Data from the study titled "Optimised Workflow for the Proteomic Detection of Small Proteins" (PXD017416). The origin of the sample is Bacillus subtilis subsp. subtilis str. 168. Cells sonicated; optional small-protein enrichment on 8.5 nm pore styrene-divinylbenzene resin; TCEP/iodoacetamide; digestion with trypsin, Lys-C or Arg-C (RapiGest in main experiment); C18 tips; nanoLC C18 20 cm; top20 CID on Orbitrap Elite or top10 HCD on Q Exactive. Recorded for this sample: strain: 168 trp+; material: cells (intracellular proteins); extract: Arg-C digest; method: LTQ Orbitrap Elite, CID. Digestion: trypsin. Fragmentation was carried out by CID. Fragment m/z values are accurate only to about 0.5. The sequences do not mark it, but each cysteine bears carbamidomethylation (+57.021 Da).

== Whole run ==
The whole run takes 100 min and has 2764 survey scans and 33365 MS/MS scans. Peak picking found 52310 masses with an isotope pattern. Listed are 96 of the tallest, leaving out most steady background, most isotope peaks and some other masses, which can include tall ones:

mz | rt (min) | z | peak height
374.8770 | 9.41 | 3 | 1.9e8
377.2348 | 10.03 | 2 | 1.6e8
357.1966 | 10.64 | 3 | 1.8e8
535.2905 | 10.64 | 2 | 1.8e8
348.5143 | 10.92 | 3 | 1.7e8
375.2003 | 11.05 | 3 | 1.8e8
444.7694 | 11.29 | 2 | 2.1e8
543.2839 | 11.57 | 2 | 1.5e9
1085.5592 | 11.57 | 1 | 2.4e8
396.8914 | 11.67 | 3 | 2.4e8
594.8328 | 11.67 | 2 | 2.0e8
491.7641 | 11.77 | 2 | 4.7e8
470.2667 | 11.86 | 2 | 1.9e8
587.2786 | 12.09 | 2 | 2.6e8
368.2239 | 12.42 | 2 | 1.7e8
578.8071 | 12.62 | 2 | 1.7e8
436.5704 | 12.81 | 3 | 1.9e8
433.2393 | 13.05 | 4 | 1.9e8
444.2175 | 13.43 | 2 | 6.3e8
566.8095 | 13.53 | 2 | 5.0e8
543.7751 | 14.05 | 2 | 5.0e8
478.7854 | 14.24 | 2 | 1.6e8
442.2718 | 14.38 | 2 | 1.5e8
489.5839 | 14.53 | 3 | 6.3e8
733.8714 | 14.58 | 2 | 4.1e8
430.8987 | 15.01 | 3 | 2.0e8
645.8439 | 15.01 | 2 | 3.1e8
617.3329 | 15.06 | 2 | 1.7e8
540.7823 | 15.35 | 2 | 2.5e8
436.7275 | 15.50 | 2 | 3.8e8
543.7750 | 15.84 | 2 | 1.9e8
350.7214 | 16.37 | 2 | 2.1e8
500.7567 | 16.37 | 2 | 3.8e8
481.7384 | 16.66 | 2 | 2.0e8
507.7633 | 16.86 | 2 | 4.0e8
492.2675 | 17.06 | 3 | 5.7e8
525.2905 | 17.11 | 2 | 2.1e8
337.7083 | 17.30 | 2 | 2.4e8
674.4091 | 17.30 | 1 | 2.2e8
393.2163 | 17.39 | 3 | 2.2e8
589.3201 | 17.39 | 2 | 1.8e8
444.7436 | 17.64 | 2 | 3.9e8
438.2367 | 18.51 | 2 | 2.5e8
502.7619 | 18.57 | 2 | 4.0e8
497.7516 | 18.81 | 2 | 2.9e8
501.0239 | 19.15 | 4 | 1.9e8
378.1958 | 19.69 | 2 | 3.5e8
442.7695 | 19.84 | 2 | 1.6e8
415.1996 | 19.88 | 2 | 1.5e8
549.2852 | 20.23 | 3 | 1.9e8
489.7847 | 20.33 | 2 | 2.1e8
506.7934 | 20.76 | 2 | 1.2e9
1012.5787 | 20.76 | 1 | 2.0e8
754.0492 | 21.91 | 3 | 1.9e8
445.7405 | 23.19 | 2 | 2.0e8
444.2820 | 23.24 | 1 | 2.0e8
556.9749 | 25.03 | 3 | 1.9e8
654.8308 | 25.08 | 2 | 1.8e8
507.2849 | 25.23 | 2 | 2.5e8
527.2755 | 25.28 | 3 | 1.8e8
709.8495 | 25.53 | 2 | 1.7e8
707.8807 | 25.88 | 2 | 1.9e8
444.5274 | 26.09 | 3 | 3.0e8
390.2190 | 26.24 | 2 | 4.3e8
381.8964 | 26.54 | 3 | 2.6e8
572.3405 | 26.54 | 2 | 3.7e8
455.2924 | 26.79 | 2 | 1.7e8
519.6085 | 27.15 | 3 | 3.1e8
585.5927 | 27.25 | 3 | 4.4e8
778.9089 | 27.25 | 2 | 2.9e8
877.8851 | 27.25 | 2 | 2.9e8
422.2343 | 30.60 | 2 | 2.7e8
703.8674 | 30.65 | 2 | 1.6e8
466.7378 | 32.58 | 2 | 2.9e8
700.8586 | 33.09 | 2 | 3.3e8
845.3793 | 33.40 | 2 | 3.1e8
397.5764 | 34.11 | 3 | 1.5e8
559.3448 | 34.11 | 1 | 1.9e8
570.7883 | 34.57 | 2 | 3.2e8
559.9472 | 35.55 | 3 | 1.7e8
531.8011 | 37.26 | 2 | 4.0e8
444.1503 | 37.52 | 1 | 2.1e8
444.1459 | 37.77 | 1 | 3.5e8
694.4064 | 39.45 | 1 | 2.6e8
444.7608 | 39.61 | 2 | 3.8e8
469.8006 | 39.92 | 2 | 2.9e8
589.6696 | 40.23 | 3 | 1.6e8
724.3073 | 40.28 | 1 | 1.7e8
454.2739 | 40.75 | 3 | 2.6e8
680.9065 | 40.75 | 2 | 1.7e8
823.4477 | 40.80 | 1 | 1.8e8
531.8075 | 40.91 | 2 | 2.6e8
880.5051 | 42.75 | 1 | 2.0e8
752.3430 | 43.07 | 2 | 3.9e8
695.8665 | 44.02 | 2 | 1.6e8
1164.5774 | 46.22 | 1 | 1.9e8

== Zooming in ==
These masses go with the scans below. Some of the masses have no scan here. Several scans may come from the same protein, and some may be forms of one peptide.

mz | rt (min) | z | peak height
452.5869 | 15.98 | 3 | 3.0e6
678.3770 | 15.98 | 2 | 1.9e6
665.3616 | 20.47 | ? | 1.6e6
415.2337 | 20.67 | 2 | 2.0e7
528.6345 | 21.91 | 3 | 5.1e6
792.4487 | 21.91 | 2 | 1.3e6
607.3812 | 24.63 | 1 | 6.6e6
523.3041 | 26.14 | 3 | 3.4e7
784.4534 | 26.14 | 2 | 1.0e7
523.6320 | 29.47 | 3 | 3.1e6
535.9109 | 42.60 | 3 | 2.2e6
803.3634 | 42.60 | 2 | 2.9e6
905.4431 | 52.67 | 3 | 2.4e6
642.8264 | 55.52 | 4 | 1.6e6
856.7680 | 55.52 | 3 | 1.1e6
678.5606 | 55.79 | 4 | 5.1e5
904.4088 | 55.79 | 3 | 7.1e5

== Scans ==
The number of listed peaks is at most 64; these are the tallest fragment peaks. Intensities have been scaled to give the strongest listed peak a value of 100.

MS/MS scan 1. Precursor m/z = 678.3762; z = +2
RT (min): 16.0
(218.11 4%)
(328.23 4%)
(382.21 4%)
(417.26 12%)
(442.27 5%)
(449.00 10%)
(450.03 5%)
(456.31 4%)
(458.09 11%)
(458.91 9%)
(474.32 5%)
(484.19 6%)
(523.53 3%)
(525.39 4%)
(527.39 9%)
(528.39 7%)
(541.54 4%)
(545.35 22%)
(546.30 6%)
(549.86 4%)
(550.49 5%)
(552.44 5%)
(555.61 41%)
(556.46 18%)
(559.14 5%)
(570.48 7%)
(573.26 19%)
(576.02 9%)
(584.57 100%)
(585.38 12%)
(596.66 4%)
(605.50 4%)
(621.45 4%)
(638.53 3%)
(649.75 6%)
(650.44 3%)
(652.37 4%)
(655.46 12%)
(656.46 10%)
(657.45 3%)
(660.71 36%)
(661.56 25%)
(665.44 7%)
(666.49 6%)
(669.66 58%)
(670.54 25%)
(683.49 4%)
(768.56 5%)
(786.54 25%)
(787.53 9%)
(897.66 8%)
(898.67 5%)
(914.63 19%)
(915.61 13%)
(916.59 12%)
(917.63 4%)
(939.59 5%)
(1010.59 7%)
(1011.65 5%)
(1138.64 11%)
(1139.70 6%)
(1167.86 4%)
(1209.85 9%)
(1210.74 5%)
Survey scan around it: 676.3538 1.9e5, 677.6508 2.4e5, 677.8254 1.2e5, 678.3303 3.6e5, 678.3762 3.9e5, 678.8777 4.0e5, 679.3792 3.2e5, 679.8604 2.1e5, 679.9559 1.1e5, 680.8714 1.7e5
Peptide call: GMGPVQIKQAQAK, near certain, 99%
Source protein: S-adenosylmethionine decarboxylase proenzyme (speH, O34426)
Ions assigned: y11^2 (584.57), prec-H2O^2 (669.66), y10^2 (555.61), y7 (786.54), y5 (545.35), y8 (914.63), y8+i (915.61), y6-H2O or a7 (655.46), y4 (417.26), b11 (1138.64), y8^2 (458.09), y5-H2O (527.39), y7+i (787.53), y8-NH3 (897.66), b10 (1010.59), b7-H2O (665.44), b11+i (1139.70), y5+i (546.30), b5 (442.27), y7-H2O (768.56), b10+i (1011.65), b6-H2O (552.44), b9 (939.59), y8-NH3+i (898.67), b7 (683.49), y11 (1167.86), y3-H2O (328.23)

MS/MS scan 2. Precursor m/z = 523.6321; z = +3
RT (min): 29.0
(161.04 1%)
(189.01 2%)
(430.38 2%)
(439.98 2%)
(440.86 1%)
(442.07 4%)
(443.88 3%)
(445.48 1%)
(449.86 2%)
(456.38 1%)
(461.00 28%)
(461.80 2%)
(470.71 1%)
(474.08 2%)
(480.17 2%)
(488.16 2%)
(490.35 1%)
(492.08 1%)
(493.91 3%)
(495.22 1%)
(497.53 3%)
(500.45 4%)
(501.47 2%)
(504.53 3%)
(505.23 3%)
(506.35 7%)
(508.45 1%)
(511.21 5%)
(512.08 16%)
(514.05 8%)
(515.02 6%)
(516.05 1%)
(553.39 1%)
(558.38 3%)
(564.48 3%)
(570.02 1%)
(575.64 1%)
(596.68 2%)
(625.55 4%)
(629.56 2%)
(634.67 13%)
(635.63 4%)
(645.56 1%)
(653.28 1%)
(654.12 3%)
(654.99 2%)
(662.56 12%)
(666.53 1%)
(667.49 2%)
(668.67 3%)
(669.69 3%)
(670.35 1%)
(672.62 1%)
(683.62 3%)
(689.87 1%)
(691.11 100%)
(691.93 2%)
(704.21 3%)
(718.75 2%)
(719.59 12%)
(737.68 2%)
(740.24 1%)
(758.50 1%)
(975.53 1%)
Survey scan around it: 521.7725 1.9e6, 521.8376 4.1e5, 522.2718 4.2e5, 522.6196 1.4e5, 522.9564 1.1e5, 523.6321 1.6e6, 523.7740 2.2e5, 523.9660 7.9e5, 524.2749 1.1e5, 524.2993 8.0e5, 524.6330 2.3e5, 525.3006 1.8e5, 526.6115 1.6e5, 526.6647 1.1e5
Relative to scan 1, this peptide measures about 213.14 Da heavier. Shifted by that mass, divided by the ion's charge: scan 1's y8^2 to 564.48 (y10^2 here), y10^2 to 662.56 (y12^2 here), y11^2 to 691.11 (y13^2 here).
Peptide call: GMGPVQIKQ(deam)AQAKVL, near certain, 98%
Source protein: S-adenosylmethionine decarboxylase proenzyme (speH, O34426)
Ions assigned: y13^2 (691.11), y13^3 (461.00), y12^2 (662.56), b14^2 (719.59), b10^2 (506.35), y9^2 (500.45), y8^2 (443.88), y10^2 (564.48), y5 (558.38), b2 (189.01), y6 (629.56)

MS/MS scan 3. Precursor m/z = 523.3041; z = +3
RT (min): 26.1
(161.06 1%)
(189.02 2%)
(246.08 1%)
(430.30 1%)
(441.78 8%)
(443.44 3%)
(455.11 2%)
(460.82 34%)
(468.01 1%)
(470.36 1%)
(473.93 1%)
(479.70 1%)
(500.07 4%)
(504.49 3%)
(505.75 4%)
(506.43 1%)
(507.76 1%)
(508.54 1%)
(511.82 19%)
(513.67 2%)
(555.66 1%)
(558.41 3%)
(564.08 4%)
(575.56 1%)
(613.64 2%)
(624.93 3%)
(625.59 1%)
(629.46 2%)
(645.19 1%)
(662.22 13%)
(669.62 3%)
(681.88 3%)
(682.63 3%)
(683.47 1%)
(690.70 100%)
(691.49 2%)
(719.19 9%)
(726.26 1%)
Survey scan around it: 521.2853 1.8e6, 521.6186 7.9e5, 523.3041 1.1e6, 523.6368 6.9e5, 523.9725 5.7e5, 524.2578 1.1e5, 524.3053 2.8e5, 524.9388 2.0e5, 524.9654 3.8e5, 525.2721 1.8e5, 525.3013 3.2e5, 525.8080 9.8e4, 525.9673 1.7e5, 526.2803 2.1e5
Compared with scan 2, the neutral mass is about 0.98 Da lighter. The peaks in common include scan 2's b14^2, y5, y8^2, y9^2, y10^2, y12^2, y13^2 and y13^3.
Peptide call: GMGPVQIKQAQAKVL, near certain, 99%
Source protein: S-adenosylmethionine decarboxylase proenzyme (speH, O34426)
Ions assigned: y13^2 (690.70), y13^3 (460.82), y12^2 (662.22), b14^2 (719.19), y12^3 (441.78), y10^2 (564.08), y9^2 (500.07), b10^2 (505.75), y8^2 (443.44), y14^3 (504.49), y5 (558.41), b13^2 (669.62), b2 (189.02)

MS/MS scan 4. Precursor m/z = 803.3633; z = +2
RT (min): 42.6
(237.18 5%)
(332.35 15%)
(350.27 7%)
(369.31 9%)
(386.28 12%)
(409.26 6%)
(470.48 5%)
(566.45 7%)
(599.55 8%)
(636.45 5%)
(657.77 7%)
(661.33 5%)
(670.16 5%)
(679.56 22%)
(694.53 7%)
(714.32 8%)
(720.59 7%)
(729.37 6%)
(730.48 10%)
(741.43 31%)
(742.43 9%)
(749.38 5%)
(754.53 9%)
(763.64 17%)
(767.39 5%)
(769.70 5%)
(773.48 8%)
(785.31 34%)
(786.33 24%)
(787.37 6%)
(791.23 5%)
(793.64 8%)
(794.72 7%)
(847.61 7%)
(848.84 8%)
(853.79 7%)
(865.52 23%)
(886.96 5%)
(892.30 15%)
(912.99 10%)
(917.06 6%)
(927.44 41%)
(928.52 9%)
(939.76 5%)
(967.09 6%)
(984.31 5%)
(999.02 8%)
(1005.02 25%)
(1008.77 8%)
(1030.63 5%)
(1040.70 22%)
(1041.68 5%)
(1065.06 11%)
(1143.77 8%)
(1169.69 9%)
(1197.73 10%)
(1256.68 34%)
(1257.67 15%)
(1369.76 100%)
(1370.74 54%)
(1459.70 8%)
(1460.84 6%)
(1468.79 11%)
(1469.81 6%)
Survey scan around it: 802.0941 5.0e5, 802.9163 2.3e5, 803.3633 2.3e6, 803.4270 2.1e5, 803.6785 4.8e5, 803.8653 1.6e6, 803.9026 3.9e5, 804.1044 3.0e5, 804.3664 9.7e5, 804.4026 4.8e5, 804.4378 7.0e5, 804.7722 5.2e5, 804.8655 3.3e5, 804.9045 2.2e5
Peptide call: HVISELWGCDFDK, near certain, 99%
Source protein: S-adenosylmethionine decarboxylase proenzyme (speH, O34426)
Ions assigned: y11 (1369.76), y11+i (1370.74), y7 (927.44), y10 (1256.68), y6 (741.43), b7 (865.52), b6 (679.56), y8 (1040.70), y10+i (1257.67), b3-H2O (332.35), y12 (1468.79), b10 (1197.73), b12^2 (730.48), y9 (1169.69), y6+i (742.43), y7+i (928.52), b10^2 (599.55), b12 (1459.70), b3 (350.27), b7-H2O (847.61), b5 (566.45), b12+i (1460.84), y12+i (1469.81), b2 (237.18), y8+i (1041.68)

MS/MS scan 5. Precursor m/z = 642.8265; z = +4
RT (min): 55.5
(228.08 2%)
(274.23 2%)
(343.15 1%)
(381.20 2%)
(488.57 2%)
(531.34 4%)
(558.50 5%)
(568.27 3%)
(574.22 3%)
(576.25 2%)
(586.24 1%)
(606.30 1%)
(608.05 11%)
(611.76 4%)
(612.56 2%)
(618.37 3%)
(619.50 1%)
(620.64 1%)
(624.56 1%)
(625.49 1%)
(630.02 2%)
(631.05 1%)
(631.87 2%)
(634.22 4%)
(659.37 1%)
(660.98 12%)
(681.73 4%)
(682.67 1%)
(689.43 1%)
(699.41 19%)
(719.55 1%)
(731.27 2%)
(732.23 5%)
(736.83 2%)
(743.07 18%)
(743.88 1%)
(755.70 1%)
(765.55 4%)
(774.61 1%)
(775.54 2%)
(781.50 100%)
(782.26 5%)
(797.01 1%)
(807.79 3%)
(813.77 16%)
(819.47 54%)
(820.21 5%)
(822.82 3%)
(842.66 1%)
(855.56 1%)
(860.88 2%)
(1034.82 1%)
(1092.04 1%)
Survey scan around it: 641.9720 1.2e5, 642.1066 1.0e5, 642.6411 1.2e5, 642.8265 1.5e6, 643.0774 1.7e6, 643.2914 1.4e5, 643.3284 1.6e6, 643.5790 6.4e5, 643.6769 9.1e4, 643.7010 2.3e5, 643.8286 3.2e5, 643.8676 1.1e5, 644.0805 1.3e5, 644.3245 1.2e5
Peptide call: LNDMDFIEKTFVNAALKSGAEVR, near certain, 99%
Source protein: S-adenosylmethionine decarboxylase proenzyme (speH, O34426)
Ions assigned: y21^3 (781.50), y22^3 (819.47), y19^3 or b19^3 (699.41), y20^3 (743.07), y18^3 (660.98), y12^2 (608.05), y14^2 (732.23), y11^2 (558.50), b14^2 (820.21), y17^3 (611.76), y13^2 (681.73), y5 (531.34), y16^3 (574.22), y6 (618.37), b2 (228.08), y6+i (619.50)

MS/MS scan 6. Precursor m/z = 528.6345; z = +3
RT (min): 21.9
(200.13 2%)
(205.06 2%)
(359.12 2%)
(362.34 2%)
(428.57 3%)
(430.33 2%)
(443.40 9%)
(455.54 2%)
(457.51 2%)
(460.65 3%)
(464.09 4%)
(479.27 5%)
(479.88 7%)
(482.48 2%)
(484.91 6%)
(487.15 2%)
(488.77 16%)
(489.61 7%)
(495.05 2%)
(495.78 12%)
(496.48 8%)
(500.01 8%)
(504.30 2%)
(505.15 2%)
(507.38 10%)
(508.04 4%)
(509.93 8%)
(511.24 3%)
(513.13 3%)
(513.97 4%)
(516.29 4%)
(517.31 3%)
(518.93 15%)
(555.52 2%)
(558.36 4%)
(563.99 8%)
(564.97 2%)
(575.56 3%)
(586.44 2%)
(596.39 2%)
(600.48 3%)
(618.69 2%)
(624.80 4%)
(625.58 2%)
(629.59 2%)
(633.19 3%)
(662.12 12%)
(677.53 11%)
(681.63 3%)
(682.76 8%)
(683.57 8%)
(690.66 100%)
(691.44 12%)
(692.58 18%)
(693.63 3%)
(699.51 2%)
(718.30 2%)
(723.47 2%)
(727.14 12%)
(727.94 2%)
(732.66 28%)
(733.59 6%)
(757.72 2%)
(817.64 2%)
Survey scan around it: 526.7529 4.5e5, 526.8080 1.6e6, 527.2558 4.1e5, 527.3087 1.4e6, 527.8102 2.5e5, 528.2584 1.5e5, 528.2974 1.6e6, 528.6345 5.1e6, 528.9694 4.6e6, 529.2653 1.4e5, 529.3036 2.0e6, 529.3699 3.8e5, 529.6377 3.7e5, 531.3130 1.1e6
Relative to scan 3, this peptide measures about 15.99 Da heavier. Recurring here: scan 3's y5, y8^2, y9^2, y10^2, y12^2 and y13^2. Shifted by that mass, divided by the ion's charge: that scan's b2 to 205.06, b10^2 to 513.97, b13^2 to 677.53, b14^2 to 727.14.
Peptide call: GM(ox)GPVQIKQAQAKVL, near certain, 99%
Source protein: S-adenosylmethionine decarboxylase proenzyme (speH, O34426)
Ions assigned: y13^2 (690.66), y12^2 (662.12), b14^2 (727.14), b13^2 (677.53), y8^2 (443.40), y10^2 (563.99), y9^2 (500.01), y5 (558.36), b10^2 (513.97), b2 (205.06), y4 (430.33)

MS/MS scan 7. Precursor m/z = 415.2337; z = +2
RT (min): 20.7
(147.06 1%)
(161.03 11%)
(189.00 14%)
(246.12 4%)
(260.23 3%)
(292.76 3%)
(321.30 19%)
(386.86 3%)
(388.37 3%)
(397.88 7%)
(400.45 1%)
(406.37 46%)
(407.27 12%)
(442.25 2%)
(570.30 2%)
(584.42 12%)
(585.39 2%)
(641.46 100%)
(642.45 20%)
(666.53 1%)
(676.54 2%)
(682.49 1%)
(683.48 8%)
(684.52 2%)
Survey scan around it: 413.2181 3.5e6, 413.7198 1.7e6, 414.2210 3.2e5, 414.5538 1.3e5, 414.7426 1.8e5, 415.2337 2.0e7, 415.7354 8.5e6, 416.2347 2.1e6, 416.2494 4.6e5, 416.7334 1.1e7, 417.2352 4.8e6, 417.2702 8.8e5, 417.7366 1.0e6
Against scan 1, this peptide measures about 526.29 Da lighter. Recurring here: scan 1's b5 and b7. Shifted by that mass, divided by the ion's charge: that scan's y7 to 260.23 (y2 here), y8 to 388.37 (y3 here), y10^2 to 292.76 (y5^2 here), y11 to 641.46 (y6 here), y11^2 to 321.30 (y6^2 here).
Peptide call: GMGPVQIK, near certain, 99%
Source protein: S-adenosylmethionine decarboxylase proenzyme (speH, O34426)
Ions assigned: y6 (641.46), prec-H2O^2 (406.37), y6+i (642.45), y6^2 (321.30), b2 (189.00), y5 (584.42), a2 (161.03), b7 (683.48), b3 (246.12), y5^2 (292.76), y2 (260.23), y7^2 (386.86), y3 (388.37), b5 (442.25), b6 (570.30), y5+i (585.39), b7+i (684.52)

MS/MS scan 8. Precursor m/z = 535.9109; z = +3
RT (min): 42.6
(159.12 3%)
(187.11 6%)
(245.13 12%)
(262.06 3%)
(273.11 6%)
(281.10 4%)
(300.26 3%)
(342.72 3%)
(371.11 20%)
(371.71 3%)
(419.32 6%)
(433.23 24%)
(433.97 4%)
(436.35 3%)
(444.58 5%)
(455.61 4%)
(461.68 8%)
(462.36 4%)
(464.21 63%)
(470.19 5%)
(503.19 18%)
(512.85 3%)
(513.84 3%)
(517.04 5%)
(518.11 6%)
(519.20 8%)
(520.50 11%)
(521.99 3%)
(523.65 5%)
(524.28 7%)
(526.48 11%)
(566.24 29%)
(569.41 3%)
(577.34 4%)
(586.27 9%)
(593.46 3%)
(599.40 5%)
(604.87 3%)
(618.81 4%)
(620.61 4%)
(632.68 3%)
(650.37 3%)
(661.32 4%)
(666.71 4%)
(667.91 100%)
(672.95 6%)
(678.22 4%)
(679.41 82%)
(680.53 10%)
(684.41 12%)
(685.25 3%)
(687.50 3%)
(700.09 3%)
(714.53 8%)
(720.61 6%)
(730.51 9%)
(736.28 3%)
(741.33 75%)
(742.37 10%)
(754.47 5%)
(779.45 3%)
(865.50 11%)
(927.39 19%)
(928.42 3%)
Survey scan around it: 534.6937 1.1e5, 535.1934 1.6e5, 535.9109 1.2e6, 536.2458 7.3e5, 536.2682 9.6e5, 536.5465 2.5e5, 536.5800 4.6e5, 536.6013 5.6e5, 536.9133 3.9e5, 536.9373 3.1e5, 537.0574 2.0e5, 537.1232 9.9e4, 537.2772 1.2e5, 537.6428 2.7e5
Same neutral mass as scan 4, in a different charge state and at about the same time. The peaks in common include scan 4's b5, b6, b7, b10^2, b12^2, y6 and y7.
Peptide call: HVISELWGCDFDK, near certain, 99%
Source protein: S-adenosylmethionine decarboxylase proenzyme (speH, O34426)
Ions assigned: b6 (679.41), y6 (741.33), y7^2 (464.21), b5 (566.24), b7^2 (433.23), y6^2 (371.11), y7 (927.39), y5 (684.41), y2-NH3 (245.13), b7 (865.50), b6+i (680.53), y6+i (742.37), b12^2 (730.51), b8^2 (461.68), y4 (524.28), b4-H2O (419.32), b11^2 (672.95), b10^2 (599.40), immonium W (159.12), y7+i (928.42)

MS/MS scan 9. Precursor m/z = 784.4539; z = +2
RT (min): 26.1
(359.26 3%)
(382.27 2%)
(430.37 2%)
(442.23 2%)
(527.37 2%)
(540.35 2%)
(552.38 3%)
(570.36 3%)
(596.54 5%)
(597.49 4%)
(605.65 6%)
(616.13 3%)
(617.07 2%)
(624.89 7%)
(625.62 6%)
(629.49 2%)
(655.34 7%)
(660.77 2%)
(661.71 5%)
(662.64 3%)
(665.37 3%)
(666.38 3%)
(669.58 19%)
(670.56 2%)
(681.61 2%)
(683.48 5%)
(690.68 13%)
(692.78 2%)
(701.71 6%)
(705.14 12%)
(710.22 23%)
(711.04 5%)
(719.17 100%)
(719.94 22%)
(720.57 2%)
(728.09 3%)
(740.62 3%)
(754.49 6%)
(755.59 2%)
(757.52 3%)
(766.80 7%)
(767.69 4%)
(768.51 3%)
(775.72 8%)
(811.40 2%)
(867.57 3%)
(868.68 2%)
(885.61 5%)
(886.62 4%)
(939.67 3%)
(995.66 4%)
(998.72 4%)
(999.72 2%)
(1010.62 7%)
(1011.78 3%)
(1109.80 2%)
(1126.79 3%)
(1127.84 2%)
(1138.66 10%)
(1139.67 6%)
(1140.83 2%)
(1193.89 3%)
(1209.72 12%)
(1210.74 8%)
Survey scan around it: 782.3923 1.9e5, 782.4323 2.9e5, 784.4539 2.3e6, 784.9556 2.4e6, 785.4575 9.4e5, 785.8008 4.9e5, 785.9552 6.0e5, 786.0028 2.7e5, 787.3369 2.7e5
Same neutral mass as scan 3, at another charge and at about the same time. Recurring here: that scan's b13^2, b14^2 and y13^2.
Peptide call: GMGPVQIKQAQAKVL, near certain, 99%
Source protein: S-adenosylmethionine decarboxylase proenzyme (speH, O34426)
Ions assigned: b14^2 (719.17), b13^2 (669.58), y13^2 (690.68), b12 (1209.72), b11 (1138.66), prec-H2O^2 (775.72), b12+i (1210.74), b10 (1010.62), b11+i (1139.67), y8 (885.61), b7 (683.48), y9 (998.72), y8+i (886.62), y8-H2O (867.57), b9 (939.67), y10 (1126.79), b6 (570.36), b7-H2O (665.37), y3 (359.26), b6-H2O (552.38), y7 (757.52), b10+i (1011.78), b5 (442.23), y6 (629.49), y10-NH3 (1109.80), y9+i (999.72), y5-H2O (540.35), y4 (430.37), y10+i (1127.84)

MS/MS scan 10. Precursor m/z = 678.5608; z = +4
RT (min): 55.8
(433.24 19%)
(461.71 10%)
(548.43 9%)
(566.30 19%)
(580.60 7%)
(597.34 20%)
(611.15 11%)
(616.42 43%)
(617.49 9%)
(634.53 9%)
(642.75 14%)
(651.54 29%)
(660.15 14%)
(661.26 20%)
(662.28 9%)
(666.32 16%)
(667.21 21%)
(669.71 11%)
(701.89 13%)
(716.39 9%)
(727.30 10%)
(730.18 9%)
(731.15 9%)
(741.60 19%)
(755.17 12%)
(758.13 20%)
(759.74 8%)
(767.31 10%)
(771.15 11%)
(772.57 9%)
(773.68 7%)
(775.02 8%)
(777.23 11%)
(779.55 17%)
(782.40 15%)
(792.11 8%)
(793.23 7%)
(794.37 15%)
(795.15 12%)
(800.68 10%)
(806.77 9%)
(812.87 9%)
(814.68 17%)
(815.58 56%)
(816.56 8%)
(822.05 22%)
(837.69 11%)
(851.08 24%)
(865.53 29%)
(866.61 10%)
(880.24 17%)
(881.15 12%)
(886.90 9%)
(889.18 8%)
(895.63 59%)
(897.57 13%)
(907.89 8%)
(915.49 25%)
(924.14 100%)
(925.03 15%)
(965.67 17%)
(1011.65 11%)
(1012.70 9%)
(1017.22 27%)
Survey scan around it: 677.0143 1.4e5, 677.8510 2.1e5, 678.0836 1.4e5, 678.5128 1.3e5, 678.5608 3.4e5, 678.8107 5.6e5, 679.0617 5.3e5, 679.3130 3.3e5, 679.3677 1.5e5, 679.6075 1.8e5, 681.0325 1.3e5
Compared with scan 8, the neutral mass is about 1105.50 Da heavier. Shared peaks include that scan's b5 and b7. Moved by the same mass, divided by the ion's charge: scan 8's y6^2 to 924.14 (y15^2 here), y7^2 to 1017.22 (y16^2 here).
Peptide call: HVISELWGCDFDKLNDMDFIEK, near certain, 99%
Source protein: S-adenosylmethionine decarboxylase proenzyme (speH, O34426)
Ions assigned: y15^2 (924.14), y14^2 (895.63), y13^2 (815.58), y15^3 (616.42), b7 (865.53), y16^2 (1017.22), b14^2 (851.08), y12^2 (758.13), b5 (566.30), b16^2 (965.67), b13^2 (794.37), y6 (782.40), y7 (897.57), y8 (1011.65), b7+i (866.61), b15^2 (907.89)

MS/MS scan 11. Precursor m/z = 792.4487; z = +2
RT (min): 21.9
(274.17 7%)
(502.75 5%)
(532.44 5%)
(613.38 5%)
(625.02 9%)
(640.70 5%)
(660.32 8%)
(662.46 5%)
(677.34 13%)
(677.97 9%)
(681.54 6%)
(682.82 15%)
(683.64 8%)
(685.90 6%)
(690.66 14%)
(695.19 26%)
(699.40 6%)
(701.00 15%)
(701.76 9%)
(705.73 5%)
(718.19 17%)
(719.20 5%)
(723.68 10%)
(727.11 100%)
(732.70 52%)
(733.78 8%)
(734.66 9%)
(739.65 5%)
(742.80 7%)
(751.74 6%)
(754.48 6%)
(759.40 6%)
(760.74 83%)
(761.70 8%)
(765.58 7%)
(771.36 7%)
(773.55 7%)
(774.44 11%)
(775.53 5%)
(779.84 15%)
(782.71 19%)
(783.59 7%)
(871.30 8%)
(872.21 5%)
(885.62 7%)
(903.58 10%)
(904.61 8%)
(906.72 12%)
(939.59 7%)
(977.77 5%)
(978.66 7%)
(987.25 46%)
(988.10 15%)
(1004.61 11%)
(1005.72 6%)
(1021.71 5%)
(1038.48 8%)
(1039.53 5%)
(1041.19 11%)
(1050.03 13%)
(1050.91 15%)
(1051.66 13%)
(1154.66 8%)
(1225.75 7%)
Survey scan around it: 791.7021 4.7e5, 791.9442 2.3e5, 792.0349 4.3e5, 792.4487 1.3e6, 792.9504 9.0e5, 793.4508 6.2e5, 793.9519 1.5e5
Same neutral mass as scan 6, in a different charge state and at about the same time. Recurring here: that scan's b13^2, b14^2 and y13^2.
Peptide call: GM(ox)GPVQIKQAQAKVL, very likely, 90%
Source protein: S-adenosylmethionine decarboxylase proenzyme (speH, O34426)
Ions assigned: b14^2 (727.11), y13^2 (690.66), b13^2 (677.34), b11 (1154.66), y8 (885.62), b7 (699.40)

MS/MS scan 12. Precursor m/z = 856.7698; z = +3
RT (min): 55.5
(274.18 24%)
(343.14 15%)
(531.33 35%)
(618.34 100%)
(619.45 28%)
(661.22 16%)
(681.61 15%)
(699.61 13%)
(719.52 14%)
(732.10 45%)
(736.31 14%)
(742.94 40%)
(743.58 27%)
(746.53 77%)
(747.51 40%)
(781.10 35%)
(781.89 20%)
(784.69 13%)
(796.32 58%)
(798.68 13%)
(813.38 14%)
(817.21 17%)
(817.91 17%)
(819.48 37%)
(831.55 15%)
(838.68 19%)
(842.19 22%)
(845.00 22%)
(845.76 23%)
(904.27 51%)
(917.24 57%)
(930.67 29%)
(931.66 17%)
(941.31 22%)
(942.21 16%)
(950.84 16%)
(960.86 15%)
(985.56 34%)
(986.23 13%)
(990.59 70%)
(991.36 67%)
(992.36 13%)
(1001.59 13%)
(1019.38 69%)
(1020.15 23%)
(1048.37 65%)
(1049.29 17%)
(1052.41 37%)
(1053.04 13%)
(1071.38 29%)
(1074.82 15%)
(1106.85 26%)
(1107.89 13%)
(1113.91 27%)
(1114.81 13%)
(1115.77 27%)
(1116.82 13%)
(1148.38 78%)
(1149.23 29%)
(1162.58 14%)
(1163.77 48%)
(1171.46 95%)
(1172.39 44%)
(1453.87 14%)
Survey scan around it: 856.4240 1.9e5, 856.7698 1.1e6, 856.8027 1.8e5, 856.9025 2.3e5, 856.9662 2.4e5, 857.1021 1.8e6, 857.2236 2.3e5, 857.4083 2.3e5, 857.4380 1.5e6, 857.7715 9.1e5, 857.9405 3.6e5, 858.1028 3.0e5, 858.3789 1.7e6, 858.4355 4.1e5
Same neutral mass as scan 5, in a different charge state and at about the same time. The peaks in common include scan 5's y5, y6, y13^2, y14^2, y20^3, y21^3 and y22^3.
Peptide call: LNDMDFIEKTFVNAALKSGAEVR, near certain, 99%
Source protein: S-adenosylmethionine decarboxylase proenzyme (speH, O34426)
Ions assigned: y6 (618.34), y21^2 (1171.46), b21^2 (1148.38), y7 (746.53), y18^2 (990.59), b18^2 (1019.38), y19^2 or b19^2 (1048.37), y15^2 (796.32), y17^2 (917.24), y14^2 (732.10), y7+i (747.51), y20^3 (742.94), y22^3 (819.48), y21^3 (781.10), y5 (531.33), y9 (930.67), y6+i (619.45), y20^2 (1113.91), y11 (1115.77), y2 (274.18), y9+i (931.66), b20-H2O^2 (1074.82), b3 (343.14), b7-H2O (831.55), y13^2 (681.61), b12 (1453.87), b6 (736.31), b13^2 (784.69), y10 (1001.59), y11+i (1116.82)

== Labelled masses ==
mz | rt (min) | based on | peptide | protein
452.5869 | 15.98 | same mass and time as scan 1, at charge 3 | GMGPVQIKQAQAK | speH
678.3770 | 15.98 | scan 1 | GMGPVQIKQAQAK | speH
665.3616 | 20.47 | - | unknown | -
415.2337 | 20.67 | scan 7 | GMGPVQIK | speH
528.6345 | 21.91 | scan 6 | GM(ox)GPVQIKQAQAKVL | speH
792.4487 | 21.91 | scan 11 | GM(ox)GPVQIKQAQAKVL | speH
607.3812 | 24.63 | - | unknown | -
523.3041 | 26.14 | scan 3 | GMGPVQIKQAQAKVL | speH
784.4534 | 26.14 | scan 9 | GMGPVQIKQAQAKVL | speH
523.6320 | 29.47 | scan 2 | GMGPVQIKQ(deam)AQAKVL | speH
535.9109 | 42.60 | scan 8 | HVISELWGCDFDK | speH
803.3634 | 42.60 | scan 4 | HVISELWGCDFDK | speH
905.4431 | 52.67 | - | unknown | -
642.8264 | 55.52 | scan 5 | LNDMDFIEKTFVNAALKSGAEVR | speH
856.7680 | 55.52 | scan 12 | LNDMDFIEKTFVNAALKSGAEVR | speH
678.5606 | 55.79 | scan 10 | HVISELWGCDFDKLNDMDFIEK | speH
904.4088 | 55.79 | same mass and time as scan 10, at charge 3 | HVISELWGCDFDKLNDMDFIEK | speH

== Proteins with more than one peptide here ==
- Scans 1, 2, 3, 4, 5, 6, 7, 8, 9, 10, 11 and 12: 6 peptides of S-adenosylmethionine decarboxylase proenzyme (speH, O34426). These scans cover residues 7-42 and 112-126 of its 126 residues.